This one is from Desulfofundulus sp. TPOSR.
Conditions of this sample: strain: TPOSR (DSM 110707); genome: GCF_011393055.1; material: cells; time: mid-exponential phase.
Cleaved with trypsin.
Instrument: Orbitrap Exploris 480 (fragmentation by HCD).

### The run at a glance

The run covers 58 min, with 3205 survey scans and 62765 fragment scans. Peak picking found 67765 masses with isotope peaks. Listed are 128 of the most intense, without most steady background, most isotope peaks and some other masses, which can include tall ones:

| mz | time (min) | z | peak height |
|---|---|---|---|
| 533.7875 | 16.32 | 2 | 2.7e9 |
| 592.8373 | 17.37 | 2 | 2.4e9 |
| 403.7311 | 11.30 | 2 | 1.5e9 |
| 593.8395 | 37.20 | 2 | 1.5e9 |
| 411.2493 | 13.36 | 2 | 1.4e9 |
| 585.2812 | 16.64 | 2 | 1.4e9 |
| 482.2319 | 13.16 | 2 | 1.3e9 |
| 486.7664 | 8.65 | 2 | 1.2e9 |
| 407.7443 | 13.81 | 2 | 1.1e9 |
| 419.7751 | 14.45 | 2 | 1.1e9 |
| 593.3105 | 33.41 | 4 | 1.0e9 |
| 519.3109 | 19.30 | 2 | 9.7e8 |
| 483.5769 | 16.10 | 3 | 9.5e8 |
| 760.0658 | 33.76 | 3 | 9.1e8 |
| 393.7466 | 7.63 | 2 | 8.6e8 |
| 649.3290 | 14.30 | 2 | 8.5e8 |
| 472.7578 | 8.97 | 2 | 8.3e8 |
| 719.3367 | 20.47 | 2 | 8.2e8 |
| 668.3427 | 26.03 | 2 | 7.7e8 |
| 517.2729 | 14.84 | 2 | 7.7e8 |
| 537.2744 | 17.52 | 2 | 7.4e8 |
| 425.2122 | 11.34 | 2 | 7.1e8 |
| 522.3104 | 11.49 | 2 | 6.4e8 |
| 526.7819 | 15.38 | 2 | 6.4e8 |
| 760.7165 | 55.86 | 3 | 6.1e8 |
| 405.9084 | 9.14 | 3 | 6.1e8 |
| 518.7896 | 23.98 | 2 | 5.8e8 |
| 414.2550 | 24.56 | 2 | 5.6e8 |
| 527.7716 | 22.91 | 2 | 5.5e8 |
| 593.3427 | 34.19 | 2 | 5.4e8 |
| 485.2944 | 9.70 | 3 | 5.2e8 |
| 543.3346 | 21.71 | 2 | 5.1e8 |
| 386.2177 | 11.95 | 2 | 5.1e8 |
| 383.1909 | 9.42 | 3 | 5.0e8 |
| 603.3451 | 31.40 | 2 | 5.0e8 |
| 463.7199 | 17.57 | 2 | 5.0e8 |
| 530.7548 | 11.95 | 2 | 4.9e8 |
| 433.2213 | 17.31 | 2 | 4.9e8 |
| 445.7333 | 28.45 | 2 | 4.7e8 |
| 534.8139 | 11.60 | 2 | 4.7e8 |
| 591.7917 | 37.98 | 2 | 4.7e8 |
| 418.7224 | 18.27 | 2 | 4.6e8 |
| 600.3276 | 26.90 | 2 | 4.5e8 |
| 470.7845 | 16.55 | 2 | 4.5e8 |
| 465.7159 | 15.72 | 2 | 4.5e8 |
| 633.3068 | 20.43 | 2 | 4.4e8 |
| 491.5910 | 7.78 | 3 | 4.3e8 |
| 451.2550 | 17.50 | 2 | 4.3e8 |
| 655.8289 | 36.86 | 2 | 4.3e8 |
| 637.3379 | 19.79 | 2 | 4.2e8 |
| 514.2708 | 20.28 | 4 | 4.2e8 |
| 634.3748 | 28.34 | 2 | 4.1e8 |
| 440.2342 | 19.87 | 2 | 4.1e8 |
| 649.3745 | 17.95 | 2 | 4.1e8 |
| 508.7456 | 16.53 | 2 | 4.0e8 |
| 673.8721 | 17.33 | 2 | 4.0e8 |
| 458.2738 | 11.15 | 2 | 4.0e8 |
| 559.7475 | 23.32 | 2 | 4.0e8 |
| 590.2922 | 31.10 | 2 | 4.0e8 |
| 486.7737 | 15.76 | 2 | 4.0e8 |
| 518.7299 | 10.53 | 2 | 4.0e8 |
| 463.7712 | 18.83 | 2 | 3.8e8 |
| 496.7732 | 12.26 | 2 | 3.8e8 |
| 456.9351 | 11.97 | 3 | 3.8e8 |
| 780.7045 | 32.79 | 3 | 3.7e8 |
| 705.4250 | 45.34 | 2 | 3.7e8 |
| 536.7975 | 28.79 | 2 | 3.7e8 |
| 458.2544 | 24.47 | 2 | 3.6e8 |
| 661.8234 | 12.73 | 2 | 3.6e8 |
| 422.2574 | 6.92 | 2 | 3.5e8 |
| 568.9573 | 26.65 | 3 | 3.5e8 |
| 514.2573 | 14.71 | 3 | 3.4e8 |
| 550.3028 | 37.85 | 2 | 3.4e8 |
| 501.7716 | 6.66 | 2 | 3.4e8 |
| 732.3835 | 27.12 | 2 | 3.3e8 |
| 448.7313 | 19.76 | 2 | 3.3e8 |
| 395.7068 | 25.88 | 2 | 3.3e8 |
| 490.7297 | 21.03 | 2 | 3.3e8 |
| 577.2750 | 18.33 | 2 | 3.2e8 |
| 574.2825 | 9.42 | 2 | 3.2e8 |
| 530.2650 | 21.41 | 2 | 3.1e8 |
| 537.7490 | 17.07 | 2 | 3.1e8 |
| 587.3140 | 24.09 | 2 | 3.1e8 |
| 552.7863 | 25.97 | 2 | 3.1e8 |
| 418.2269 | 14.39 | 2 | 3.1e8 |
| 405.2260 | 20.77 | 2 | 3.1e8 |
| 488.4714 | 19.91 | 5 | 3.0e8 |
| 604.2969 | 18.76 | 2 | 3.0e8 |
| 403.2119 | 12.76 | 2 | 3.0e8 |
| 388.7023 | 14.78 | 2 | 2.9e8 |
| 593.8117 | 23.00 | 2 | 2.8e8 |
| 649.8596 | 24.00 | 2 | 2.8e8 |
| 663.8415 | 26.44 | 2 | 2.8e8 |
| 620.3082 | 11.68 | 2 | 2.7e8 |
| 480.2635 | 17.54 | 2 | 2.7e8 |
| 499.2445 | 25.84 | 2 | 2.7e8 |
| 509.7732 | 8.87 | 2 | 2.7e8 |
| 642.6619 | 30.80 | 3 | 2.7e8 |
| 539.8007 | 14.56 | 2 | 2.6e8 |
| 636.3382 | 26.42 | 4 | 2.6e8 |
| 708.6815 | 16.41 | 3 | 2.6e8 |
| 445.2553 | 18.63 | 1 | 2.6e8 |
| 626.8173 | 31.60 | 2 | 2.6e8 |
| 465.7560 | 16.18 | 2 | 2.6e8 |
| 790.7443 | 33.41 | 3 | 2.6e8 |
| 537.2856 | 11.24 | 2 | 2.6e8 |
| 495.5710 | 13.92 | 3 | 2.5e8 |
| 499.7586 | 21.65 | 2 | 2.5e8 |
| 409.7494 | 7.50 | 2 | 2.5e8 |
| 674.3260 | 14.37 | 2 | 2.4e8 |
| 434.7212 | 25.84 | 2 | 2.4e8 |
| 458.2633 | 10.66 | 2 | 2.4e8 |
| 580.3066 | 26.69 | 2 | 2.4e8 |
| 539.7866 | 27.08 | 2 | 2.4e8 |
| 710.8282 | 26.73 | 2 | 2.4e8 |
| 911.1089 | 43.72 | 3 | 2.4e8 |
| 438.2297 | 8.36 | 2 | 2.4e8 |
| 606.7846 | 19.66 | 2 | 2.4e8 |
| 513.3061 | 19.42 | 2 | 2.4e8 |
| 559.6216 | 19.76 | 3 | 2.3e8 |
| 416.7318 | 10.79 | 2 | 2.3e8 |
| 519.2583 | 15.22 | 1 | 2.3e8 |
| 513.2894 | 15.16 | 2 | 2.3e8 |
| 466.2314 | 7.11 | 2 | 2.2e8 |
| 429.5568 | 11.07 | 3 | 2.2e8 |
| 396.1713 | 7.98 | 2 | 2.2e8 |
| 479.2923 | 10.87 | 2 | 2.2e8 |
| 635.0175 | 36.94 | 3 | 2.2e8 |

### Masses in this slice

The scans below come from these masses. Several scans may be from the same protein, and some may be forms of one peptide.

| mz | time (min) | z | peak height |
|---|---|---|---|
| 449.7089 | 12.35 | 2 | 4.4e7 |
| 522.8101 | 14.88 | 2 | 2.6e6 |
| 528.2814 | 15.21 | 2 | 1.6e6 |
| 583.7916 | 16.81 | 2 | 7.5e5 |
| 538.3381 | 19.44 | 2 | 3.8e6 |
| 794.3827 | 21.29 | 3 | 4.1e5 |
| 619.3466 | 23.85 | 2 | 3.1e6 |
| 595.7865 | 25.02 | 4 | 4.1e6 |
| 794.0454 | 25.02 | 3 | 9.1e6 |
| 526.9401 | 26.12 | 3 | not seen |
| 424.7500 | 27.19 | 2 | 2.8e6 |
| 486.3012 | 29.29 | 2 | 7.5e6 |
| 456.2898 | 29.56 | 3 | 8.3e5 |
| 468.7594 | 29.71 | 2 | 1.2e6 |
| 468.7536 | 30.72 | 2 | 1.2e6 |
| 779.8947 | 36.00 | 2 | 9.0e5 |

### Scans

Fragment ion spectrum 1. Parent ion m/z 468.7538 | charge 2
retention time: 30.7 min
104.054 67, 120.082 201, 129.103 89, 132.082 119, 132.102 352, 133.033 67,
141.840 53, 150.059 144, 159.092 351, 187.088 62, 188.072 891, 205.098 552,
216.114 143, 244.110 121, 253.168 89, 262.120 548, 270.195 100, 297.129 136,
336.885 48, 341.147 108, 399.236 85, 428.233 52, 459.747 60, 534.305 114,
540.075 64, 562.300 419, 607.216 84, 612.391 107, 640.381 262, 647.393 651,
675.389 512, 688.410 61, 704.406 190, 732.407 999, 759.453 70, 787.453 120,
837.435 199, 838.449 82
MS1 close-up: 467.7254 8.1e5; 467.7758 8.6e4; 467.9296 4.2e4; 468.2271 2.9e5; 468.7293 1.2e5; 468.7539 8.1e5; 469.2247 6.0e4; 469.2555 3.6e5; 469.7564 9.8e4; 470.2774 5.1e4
Fragment annotation:
b6: 732.407
a5: 647.393
y1: 205.098
y2: 262.120
b5: 675.389
b4: 562.300
imm(W): 159.092
y2-H2O: 244.110
a4: 534.305
b2: 270.195
b2-NH3: 253.168
b3: 399.236
y1-H2O: 187.088
parent-H2O^2: 459.747
Interpretation: IREYLGW (0.98)

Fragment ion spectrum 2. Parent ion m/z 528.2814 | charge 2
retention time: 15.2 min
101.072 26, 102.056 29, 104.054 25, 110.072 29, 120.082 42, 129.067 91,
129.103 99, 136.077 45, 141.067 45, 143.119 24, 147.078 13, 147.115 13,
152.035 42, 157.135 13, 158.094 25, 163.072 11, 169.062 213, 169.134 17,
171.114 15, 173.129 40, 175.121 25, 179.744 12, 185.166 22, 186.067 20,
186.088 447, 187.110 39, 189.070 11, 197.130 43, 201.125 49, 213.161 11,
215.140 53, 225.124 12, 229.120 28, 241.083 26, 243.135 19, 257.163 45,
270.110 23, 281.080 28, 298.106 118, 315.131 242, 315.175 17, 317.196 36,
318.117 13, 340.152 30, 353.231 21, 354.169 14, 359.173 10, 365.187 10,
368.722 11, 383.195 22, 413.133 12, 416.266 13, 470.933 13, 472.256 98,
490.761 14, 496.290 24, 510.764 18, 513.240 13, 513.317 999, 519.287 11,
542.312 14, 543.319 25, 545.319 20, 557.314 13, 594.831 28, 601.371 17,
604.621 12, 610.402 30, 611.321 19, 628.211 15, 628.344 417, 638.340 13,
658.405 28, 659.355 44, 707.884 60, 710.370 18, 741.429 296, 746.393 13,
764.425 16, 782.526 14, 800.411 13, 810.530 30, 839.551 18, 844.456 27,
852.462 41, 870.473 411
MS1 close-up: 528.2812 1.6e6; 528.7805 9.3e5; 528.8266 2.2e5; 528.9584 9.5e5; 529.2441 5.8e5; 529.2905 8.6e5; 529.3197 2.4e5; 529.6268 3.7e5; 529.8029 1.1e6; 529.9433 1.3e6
Fragment annotation:
y5: 513.317
b2: 186.088
y6: 628.344
y8: 870.473
y7: 741.429
b3: 315.131
b2-NH3: 169.062
b3-NH3: 298.106
EI-CO internal: 215.140
ID-CO internal: 201.125
y5^2: 257.163
PV internal: 197.130
y8-H2O: 852.462
y3: 317.196
imm(E): 102.056
ID internal: 229.120
imm(Q): 101.072
a2: 158.094
y5-NH3: 496.290
PVR internal: 353.231
EI internal: 243.135
y6-NH3: 611.321
PV-CO internal: 169.134
y9-H2O^2: 490.761
y4: 416.266
EI-H2O internal: 225.124
Interpretation: GQEIDPVRAA (0.99)

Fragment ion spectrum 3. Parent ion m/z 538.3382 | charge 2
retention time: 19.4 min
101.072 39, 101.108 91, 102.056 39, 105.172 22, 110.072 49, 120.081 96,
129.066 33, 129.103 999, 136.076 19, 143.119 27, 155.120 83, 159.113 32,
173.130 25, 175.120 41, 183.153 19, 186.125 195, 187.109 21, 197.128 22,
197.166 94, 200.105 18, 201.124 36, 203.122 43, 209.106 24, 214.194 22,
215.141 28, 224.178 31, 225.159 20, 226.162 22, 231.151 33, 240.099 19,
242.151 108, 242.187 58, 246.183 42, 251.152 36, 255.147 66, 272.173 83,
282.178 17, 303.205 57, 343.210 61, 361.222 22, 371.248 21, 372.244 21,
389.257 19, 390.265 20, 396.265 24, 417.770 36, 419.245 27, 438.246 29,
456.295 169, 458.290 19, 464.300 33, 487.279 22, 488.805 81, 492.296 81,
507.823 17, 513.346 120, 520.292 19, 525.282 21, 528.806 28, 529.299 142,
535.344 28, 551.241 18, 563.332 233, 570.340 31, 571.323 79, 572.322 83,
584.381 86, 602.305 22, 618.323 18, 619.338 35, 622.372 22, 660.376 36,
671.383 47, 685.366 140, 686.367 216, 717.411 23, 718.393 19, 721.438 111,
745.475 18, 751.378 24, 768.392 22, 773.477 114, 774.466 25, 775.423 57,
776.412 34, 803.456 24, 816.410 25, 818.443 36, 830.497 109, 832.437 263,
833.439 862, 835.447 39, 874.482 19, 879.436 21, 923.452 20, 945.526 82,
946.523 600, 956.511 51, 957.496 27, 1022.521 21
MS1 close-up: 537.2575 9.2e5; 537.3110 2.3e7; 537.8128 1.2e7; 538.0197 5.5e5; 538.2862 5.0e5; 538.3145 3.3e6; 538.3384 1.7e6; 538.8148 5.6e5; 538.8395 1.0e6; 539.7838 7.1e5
Fragment annotation:
b6: 563.332
y5: 513.346
b8: 773.477
y7: 721.438
b9: 830.497
b3: 242.151
imm(K): 101.108
y6: 584.381
b5: 492.296
y3: 303.205
imm(H): 110.072
y2: 246.183
a2: 101.072
b7: 660.376
y8^2: 417.770
a5: 464.300
b2: 129.066
y7^2: 361.222
a8: 745.475
Interpretation: AGIIHAPIGKV (0.99)

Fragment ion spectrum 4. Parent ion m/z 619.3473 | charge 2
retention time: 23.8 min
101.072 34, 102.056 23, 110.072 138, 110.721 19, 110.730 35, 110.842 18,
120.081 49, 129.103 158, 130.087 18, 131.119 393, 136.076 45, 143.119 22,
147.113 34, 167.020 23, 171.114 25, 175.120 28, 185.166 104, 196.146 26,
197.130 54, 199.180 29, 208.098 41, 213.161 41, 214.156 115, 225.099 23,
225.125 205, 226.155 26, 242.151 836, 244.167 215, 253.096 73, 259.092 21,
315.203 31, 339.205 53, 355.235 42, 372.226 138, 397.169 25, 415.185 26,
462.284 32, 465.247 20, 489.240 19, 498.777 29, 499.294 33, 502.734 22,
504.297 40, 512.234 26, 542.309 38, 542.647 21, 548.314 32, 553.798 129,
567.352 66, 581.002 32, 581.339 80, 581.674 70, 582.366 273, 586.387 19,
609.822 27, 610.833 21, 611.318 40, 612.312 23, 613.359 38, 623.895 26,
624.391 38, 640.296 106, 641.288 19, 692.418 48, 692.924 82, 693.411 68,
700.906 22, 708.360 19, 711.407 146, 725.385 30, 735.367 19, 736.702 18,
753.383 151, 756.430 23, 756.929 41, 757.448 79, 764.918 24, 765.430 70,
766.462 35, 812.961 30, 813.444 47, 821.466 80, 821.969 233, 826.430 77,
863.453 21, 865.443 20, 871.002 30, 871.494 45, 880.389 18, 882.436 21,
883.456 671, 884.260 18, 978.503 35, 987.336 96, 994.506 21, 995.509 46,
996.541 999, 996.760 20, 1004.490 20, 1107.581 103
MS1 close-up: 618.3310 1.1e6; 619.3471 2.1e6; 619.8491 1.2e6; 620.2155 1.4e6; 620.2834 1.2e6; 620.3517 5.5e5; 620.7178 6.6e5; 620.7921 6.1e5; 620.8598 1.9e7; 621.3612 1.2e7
Fragment annotation:
y10: 996.541
b2: 242.151
y9: 883.456
y6: 582.366
y2: 244.167
b2-NH3: 225.125
y1-H2O: 129.103
b7: 753.383
y7: 711.407
y4: 372.226
y11-H2O^2: 553.798
a2: 214.156
y11-NH3: 1107.581
y8: 826.430
PIGA internal: 339.205
b3: 355.235
imm(Q): 101.072
y1: 147.113
y3: 315.203
a7: 725.385
y10^2: 498.777
IGDE internal: 415.185
y2-H2O: 226.155
IG internal: 171.114
imm(E): 102.056
IG-CO internal: 143.119
parent-NH3^2: 610.833
y9-H2O: 865.443
b7-H2O: 735.367
y1-NH3: 130.087
Interpretation: LQIGDEPIGAPK (0.99)

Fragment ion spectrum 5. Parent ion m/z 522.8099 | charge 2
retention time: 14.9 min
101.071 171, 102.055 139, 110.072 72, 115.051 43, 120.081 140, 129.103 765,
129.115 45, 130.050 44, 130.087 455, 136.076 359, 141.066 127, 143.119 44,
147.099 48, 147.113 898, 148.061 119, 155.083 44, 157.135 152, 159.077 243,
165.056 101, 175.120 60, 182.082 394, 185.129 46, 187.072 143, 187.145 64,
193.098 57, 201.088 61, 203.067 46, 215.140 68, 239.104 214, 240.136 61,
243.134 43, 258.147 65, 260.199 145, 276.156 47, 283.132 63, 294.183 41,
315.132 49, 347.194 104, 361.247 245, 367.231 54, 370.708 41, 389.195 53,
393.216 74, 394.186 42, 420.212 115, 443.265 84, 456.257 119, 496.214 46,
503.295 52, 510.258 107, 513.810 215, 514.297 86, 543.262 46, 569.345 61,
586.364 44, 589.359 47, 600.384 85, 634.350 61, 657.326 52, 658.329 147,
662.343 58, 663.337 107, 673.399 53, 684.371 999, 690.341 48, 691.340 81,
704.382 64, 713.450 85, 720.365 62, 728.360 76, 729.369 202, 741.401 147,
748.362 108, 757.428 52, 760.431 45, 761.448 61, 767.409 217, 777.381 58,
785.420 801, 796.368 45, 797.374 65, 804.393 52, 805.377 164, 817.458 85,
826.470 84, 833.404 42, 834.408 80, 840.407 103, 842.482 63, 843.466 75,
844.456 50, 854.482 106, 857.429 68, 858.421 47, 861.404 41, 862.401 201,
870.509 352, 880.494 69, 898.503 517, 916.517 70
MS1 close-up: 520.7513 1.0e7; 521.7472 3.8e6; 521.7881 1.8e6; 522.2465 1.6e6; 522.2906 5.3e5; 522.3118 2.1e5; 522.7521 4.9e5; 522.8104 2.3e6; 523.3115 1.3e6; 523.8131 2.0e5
Fragment annotation:
b6: 684.371
y1: 147.113
b7: 785.420
y1-H2O: 129.103
b8: 898.503
y1-NH3: 130.087
a8: 870.509
y3: 361.247
b7-H2O: 767.409
parent-H2O^2: 513.810
a2: 157.135
y2: 260.199
b4: 456.257
parent-NH3^2: 514.297
y7-NH3: 843.466
b7^2: 393.216
b8-H2O: 880.494
TL internal: 215.140
y6: 704.382
TL-CO internal: 187.145
y7-H2O: 842.482
b5: 569.345
a7: 757.428
y5: 589.359
b2: 185.129
imm(R): 129.115
Interpretation: AIRDIDTLK (0.99)

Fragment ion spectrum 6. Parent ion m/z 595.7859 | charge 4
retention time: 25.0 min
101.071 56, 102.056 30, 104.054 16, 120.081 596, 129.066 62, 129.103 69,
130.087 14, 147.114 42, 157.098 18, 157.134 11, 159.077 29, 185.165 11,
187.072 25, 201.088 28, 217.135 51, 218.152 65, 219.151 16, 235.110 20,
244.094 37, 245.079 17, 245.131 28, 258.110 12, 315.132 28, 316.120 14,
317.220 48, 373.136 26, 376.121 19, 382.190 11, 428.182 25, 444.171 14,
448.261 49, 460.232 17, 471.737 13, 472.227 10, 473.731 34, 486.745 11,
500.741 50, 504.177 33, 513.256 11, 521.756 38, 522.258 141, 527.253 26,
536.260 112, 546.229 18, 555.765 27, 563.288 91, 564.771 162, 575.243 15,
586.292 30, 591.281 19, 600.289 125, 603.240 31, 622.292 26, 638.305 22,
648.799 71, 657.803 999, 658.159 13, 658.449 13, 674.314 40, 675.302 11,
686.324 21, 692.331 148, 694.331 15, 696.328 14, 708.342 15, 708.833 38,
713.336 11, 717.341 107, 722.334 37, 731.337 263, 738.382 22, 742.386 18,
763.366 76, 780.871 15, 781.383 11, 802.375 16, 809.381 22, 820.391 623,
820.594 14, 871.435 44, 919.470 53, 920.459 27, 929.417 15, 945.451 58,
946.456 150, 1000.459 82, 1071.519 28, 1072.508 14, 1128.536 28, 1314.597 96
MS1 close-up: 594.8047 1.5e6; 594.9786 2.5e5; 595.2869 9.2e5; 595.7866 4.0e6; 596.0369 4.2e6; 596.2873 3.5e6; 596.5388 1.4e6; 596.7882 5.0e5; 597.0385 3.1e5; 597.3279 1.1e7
Fragment annotation:
b13^2: 657.803
y8: 820.391
imm(F): 120.081
b14^2: 731.337
b11^2: 564.771
y6: 692.331
b12^2: 600.289
b10^2: 536.260
b13: 1314.597
y5: 563.288
y7: 763.366
b13-H2O^2: 648.799
y1-H2O: 129.103
y2: 218.152
AG internal: 129.066
AG-CO internal: 101.071
b9^2: 500.741
y4: 448.261
y3: 317.220
b8: 871.435
y1: 147.114
b14-H2O^2: 722.334
GAD internal: 244.094
imm(E): 102.056
a2: 159.077
b10: 1071.519
AGAD internal: 315.132
b11: 1128.536
EA internal: 201.088
b11-H2O^2: 555.765
b10-H2O^2: 527.253
GAED internal: 373.136
b2: 187.072
b16^2: 809.381
EDM internal: 376.121
y11^2: 591.281
b7: 742.386
VG internal: 157.098
ED internal: 245.079
y9^2: 460.232
y8-H2O: 802.375
imm(M): 104.054
b15^2: 780.871
y1-NH3: 130.087
EAG internal: 258.110
y7^2: 382.190
y6-NH3: 675.302
Interpretation: GEKAREAEEAGADFVGAEDMVAK (0.99)

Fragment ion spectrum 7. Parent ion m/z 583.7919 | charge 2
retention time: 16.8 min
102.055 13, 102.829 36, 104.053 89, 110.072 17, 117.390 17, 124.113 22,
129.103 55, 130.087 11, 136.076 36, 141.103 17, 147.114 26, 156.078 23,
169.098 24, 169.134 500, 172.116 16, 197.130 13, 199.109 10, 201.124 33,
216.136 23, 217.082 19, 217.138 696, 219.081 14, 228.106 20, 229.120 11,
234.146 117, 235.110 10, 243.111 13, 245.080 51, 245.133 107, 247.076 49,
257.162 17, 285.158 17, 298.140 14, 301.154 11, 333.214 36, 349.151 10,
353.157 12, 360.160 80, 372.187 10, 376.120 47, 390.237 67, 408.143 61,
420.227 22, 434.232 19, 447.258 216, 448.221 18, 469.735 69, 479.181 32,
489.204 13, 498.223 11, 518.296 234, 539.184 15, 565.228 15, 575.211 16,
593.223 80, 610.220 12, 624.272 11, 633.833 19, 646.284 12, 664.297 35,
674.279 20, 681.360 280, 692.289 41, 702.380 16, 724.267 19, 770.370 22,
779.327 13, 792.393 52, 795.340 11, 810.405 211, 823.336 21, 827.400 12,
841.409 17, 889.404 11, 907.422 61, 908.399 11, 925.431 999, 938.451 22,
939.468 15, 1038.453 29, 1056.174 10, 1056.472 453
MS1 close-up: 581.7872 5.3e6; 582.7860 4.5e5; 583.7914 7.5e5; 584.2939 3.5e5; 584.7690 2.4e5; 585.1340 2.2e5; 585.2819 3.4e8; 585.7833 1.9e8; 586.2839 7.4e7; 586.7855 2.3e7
Fragment annotation:
y9^2: 469.735
a2: 201.124
y1: 156.078
y7: 770.370
y9: 938.451
imm(H): 110.072
y8: 841.409
a1: 102.055
y2: 243.111
b2: 229.120
Interpretation: EVPAEAEVVSH (0.25)

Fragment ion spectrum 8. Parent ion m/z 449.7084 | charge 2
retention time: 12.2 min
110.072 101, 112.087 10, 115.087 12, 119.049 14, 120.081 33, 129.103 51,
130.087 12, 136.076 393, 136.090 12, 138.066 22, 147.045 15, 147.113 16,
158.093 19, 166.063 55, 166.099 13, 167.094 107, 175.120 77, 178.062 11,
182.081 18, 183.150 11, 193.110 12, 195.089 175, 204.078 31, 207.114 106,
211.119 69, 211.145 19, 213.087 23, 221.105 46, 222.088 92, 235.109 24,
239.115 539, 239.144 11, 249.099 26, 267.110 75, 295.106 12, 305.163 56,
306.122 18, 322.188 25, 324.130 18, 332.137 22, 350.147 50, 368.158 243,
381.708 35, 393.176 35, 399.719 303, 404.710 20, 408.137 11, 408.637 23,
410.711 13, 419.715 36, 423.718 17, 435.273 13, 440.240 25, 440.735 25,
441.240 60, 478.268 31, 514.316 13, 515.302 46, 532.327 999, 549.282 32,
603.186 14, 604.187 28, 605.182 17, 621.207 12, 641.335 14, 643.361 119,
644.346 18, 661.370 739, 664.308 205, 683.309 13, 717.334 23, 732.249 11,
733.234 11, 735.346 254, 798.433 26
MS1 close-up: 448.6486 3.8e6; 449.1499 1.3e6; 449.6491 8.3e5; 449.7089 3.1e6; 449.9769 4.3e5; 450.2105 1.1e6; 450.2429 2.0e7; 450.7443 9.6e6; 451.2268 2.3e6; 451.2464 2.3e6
Fragment annotation:
imm(Y): 136.076
y7: 735.346
y6: 664.308
a2: 207.114
y4: 393.176
y5: 549.282
b2: 235.109
b7: 717.334
y1: 182.081
imm(R-NH3): 112.087
Interpretation: YADRPGGY (0.75)

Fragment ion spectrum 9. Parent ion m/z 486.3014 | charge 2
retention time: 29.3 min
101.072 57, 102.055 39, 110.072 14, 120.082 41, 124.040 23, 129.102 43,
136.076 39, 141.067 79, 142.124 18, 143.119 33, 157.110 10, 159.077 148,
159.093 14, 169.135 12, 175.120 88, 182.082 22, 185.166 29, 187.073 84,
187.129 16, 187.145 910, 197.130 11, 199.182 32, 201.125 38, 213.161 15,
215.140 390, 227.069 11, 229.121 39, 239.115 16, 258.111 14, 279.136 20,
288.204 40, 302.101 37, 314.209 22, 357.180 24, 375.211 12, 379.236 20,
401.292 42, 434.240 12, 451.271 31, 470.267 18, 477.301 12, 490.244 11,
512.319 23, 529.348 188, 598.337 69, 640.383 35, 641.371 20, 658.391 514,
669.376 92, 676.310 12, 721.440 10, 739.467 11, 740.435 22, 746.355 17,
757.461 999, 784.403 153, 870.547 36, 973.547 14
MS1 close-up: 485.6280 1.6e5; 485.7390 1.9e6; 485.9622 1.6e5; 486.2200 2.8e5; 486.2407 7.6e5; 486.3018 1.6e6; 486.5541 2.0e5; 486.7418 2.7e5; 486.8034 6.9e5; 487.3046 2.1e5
Fragment annotation:
y6: 757.461
a2: 187.145
y5: 658.391
b2: 215.140
y4: 529.348
y1: 175.120
imm(Q): 101.072
y3: 401.292
y2: 288.204
imm(E): 102.055
VE internal: 229.121
VE-CO internal: 201.125
y7: 870.547
y5-H2O: 640.383
LV-CO internal: 185.166
VEQ internal: 357.180
y4-NH3: 512.319
b3: 314.209
y6-NH3: 740.435
y6^2: 379.236
y5-NH3: 641.371
LVEQ internal: 470.267
LV internal: 213.161
EQ internal: 258.111
b2-H2O: 197.130
y1-H2O: 157.110
Interpretation: TLVEQLIR (0.99)

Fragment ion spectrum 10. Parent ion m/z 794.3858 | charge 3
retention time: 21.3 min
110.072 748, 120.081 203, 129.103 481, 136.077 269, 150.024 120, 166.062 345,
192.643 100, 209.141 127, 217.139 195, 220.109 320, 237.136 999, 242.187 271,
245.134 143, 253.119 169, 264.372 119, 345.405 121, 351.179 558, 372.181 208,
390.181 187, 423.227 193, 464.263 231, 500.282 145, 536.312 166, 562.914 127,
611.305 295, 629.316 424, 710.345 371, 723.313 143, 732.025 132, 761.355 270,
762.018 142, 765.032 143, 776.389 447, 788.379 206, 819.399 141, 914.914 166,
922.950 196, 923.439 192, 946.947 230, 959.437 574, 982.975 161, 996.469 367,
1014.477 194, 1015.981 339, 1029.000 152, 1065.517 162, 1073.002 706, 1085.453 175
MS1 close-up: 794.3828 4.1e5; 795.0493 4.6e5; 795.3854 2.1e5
Fragment annotation:
b2: 237.136
imm(H): 110.072
y18^2: 1073.002
y16^2: 959.437
b3: 351.179
y17^2: 1015.981
y19^3: 761.355
imm(Y): 136.077
b4: 464.263
parent-H2O^3: 788.379
imm(F): 120.081
b16^2: 922.950
y3: 390.181
y2: 253.119
b9^2: 536.312
y6: 723.313
a2: 209.141
Interpretation: VHNLPERPKDIEDDGEFHYA (0.90)

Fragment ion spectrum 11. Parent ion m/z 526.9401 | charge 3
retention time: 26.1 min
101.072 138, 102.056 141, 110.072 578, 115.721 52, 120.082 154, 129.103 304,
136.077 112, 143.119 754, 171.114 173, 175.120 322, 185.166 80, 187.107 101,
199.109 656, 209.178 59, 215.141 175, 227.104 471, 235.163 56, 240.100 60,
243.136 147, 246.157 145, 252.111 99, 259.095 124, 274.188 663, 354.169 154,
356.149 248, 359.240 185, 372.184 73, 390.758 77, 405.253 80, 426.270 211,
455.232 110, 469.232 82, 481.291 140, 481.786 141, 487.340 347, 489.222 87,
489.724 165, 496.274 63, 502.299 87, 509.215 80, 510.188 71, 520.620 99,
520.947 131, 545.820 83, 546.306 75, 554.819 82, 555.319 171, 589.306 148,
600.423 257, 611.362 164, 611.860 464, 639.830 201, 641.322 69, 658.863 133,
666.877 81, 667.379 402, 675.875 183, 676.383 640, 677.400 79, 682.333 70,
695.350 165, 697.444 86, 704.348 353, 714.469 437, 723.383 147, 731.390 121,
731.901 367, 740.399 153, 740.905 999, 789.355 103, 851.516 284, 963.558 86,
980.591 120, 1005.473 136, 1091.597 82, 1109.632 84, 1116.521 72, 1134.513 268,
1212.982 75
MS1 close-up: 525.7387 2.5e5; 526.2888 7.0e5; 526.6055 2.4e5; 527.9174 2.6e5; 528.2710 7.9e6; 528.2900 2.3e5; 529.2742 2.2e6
Fragment annotation:
a2: 143.119
y2: 274.188
y12^2: 704.348
y1: 175.120
y11^2: 639.830
b2: 171.114
y12-H2O^2: 695.350
imm(F): 120.082
y10^2: 589.306
imm(E): 102.056
y4: 502.299
y3-NH3: 372.184
y8^2: 496.274
Interpretation: GIETGEFRADLDVR at M+1 (0.99)

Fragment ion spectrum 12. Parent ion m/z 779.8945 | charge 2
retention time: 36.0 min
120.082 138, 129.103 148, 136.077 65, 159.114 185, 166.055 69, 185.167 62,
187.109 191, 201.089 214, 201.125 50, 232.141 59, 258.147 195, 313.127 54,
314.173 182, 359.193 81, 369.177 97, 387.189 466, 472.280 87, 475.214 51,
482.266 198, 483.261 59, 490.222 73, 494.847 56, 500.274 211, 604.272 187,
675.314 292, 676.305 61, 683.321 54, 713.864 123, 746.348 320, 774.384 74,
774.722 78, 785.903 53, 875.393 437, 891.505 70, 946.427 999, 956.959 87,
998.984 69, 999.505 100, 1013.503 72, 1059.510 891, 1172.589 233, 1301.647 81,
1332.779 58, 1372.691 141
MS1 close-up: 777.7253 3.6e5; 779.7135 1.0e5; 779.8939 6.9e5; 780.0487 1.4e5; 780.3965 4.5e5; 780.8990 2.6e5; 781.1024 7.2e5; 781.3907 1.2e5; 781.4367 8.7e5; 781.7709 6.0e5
Fragment annotation:
y9: 946.427
y10: 1059.510
b4: 387.189
y8: 875.393
y7: 746.348
y6: 675.314
y11: 1172.589
AE internal: 201.089
b5: 500.274
b5-H2O: 482.266
b3: 258.147
b2: 187.109
y5: 604.272
a2: 159.114
AEI internal: 314.173
y13: 1372.691
b4-H2O: 369.177
a5: 472.280
a4: 359.193
y12: 1301.647
y4: 490.222
y2: 232.141
Interpretation: SVAEILAEAANEEGR (0.50) / SVAEIIAEAANEEGR (0.50)
Mass alone cannot separate the I and L versions.

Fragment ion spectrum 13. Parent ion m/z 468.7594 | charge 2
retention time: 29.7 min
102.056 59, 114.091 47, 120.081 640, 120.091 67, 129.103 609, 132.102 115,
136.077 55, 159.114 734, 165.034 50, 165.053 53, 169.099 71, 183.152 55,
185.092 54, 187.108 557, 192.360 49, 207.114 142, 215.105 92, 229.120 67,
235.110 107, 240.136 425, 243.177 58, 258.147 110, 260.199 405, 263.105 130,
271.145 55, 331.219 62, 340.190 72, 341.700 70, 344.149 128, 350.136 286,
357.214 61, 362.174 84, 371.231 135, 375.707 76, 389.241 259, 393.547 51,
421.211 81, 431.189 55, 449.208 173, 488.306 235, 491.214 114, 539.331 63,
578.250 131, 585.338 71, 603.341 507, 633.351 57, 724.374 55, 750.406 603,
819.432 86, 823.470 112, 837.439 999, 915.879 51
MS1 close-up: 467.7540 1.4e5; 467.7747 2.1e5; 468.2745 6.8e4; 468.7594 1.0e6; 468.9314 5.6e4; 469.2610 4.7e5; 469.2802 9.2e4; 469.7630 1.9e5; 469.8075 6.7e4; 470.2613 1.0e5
Fragment annotation:
y7: 837.439
a2: 159.114
imm(F): 120.081
y6: 750.406
b2: 187.108
y5: 603.341
EK-H2O internal: 240.136
y2: 260.199
SFD internal: 350.136
y3: 389.241
y4: 488.306
b4: 449.208
SF-CO internal: 207.114
y3-H2O: 371.231
FD internal: 263.105
DVE internal: 344.149
y1: 132.102
FDVE internal: 491.214
EK internal: 258.147
SF internal: 235.110
DV internal: 215.105
y7-H2O: 819.432
FDV internal: 362.174
a4: 421.211
y6^2: 375.707
b2-H2O: 169.099
VE internal: 229.120
VEK internal: 357.214
imm(E): 102.056
b4-H2O: 431.189
y1-H2O: 114.091
Interpretation: VSFDVEKL (0.99)

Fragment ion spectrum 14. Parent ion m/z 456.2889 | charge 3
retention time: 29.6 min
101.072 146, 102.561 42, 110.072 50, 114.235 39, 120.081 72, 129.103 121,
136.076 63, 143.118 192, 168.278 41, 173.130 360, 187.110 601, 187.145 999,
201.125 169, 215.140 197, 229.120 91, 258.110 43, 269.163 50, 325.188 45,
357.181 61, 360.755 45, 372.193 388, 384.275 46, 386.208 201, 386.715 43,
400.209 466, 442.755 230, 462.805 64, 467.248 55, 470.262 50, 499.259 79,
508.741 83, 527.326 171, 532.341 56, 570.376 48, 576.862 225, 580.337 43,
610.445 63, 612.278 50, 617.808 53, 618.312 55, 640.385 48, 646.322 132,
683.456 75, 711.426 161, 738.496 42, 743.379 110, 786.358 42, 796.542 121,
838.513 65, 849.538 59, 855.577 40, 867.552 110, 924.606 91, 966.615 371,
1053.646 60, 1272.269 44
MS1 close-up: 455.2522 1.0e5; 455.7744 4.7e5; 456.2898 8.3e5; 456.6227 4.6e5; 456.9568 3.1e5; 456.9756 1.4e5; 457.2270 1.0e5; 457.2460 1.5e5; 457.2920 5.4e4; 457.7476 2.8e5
Compared with scan 9, the neutral mass is about 395.26 Da heavier. Recurring here: that scan's b2. Moved by the same mass: scan 9's y1 to 570.376 (y5 here), y2 to 683.456 (y6 here), y3 to 796.542 (y7 here), y4 to 924.606 (y8 here), y5 to 1053.646 (y9 here).
Fragment annotation:
a2: 187.145
y2: 187.110
y10^2: 576.862
b2: 215.140
y9^2: 527.326
imm(Q): 101.072
y7: 796.542
y8: 924.606
y6: 683.456
y8^2: 462.805
VEQ internal: 357.181
y9: 1053.646
LVEQ internal: 470.262
y5: 570.376
RVK internal: 384.275
Interpretation: TLVEQLIRVKPA (0.99)

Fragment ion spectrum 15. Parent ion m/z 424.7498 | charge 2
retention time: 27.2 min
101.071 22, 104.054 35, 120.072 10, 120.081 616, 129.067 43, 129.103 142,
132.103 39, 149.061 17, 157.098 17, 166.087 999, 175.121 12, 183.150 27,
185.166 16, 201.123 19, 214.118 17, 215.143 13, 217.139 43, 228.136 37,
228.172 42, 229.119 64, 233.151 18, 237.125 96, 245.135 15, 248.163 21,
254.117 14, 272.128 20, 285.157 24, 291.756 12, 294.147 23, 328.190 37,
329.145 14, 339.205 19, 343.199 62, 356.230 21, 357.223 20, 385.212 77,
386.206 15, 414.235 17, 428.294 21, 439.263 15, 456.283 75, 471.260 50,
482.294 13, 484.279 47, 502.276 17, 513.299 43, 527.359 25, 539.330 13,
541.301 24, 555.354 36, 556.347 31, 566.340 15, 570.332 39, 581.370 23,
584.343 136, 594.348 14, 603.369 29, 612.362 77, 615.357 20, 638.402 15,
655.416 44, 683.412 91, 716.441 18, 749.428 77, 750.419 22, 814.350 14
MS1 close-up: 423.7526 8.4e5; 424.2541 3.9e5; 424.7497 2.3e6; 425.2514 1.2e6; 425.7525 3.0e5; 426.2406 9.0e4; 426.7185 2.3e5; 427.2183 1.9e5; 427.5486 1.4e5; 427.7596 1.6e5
Fragment annotation:
y1: 166.087
imm(F): 120.081
VG-CO internal: 129.103
y2: 237.125
b7: 683.412
y7: 749.428
DLVG internal: 385.212
b4: 456.283
DL internal: 229.119
b3: 343.199
a7: 655.416
GA internal: 129.067
b2: 228.172
VGA internal: 228.136
DLV internal: 328.190
b5: 555.354
a5: 527.359
y3: 294.147
GA-CO internal: 101.071
DL-CO internal: 201.123
VG internal: 157.098
Interpretation: VKDLVGAF (0.99)

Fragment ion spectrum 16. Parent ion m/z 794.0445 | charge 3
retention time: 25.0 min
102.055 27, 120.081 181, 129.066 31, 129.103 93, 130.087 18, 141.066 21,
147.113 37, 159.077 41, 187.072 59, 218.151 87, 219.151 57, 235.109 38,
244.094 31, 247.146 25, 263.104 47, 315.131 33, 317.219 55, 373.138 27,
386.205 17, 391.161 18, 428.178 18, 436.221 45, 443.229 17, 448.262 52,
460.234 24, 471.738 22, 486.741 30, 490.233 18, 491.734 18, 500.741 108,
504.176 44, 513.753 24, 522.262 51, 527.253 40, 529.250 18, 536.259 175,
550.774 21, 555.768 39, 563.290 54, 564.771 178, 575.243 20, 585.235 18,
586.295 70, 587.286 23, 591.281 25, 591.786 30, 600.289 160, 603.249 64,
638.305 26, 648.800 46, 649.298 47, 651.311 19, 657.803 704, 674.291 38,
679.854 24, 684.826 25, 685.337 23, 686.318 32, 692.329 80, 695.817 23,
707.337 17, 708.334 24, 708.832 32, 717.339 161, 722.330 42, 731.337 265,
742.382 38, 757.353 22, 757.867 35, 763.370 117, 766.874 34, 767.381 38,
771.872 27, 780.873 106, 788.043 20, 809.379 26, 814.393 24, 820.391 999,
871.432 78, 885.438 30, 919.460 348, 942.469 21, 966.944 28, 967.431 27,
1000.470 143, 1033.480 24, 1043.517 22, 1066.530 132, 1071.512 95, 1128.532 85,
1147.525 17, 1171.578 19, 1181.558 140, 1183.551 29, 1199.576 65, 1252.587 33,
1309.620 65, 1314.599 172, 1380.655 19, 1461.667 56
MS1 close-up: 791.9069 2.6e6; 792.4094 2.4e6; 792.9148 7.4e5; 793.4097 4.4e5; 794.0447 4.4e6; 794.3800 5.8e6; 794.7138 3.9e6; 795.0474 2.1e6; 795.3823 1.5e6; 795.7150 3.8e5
Same neutral mass as scan 6, in a different charge state and at about the same time. Recurring here: scan 6's y3, y4, y5, y6, y7, y8, y9^2 and y11^2.
Fragment annotation:
y8: 820.391
b13^2: 657.803
y9: 919.460
b14^2: 731.337
imm(F): 120.081
b11^2: 564.771
b10^2: 536.259
b13: 1314.599
b12^2: 600.289
b9: 1000.470
y11: 1181.558
y10: 1066.530
y7: 763.370
b9^2: 500.741
b15^2: 780.873
b10: 1071.512
y1-H2O: 129.103
y2: 218.151
b11: 1128.532
y6: 692.329
b8: 871.432
y13: 1309.620
b12: 1199.576
b2: 187.072
FV-CO internal: 219.151
b14: 1461.667
y3: 317.219
y5: 563.290
y4: 448.262
b13-H2O^2 13C: 649.298
DF internal: 263.104
b13-H2O^2: 648.800
b8^2: 436.221
b14-H2O^2: 722.330
a2: 159.077
b10-H2O^2: 527.253
b11-H2O^2: 555.768
b7: 742.382
DF-CO internal: 235.109
y1: 147.113
y12: 1252.587
AGAD internal: 315.131
AG internal: 129.066
GAD internal: 244.094
y11^2 13C: 591.786
b19^2: 966.944
imm(E): 102.055
b15-H2O^2: 771.872
GAED internal: 373.138
b16^2: 809.379
y11^2: 591.281
FV internal: 247.146
y20^2: 1033.480
y9^2: 460.234
a10: 1043.517
parent-H2O^3: 788.043
a12: 1171.578
y14: 1380.655
b9-H2O^2: 491.734
GADF internal: 391.161
y1-NH3: 130.087
b4: 386.205
Interpretation: GEKAREAEEAGADFVGAEDMVAK (0.99)

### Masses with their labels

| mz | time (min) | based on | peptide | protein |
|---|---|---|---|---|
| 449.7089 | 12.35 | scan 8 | YADRPGGY (uncertain) | rplQ, if the peptide is right |
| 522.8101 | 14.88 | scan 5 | AIRDIDTLK | Uncharacterized protein (A0A1M6MW30) |
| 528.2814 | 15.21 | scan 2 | GQEIDPVRAA | DUF499 domain-containing protein (A0A6N7ISI3) |
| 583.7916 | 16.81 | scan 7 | EVPAEAEVVSH (only a guess) | proS, if the peptide is right |
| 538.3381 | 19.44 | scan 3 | AGIIHAPIGKV | rplA |
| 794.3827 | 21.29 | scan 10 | VHNLPERPKDIEDDGEFHYA | DUF499 domain-containing protein (A0A6N7ISI3) |
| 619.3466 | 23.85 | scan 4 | LQIGDEPIGAPK | Ketoisovalerate oxidoreductase (A0A6N7IQB5) |
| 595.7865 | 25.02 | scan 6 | GEKAREAEEAGADFVGAEDMVAK | rplA |
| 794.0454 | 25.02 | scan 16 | GEKAREAEEAGADFVGAEDMVAK | rplA |
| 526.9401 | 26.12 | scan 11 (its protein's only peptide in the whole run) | GIETGEFRADLDVR at M+1 | Transcriptional regulator, TetR family (A0A1M6GSI6) (rests on one peptide) |
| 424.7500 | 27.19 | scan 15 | VKDLVGAF | DUF499 domain-containing protein (A0A6N7ISI3) |
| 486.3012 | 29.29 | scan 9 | TLVEQLIR | rplA |
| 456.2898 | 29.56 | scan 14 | TLVEQLIRVKPA | rplA |
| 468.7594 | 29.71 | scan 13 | VSFDVEKL | rplA |
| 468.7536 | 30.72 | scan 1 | IREYLGW | DUF499 domain-containing protein (A0A6N7ISI3) |
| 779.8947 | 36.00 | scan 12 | SVAEILAEAANEEGR (I or L uncertain) | Ketoisovalerate oxidoreductase (A0A6N7IQB5) |

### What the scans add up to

- Scans 1, 2, 10 and 15: 4 peptides of DUF499 domain-containing protein (GFC01_12375, A0A6N7ISI3, Desulfofundulus thermobenzoicus). These scans cover residues 579-598, 652-658, 667-676 and 761-768 of its 1104 residues.
- Scans 3, 6, 9, 13, 14 and 16: 5 peptides of Large ribosomal subunit protein uL1 (rplA, A0A1M6LZI2, Desulfofundulus thermosubterraneus). These scans cover residues 81-103, 169-186 and 192-203 of its 232 residues.
- Scans 4 and 12: 2 peptides of Ketoisovalerate oxidoreductase (GFC01_08270, A0A6N7IQB5, Desulfofundulus thermobenzoicus). These scans cover residues 19-33 and 54-65 of its 188 residues.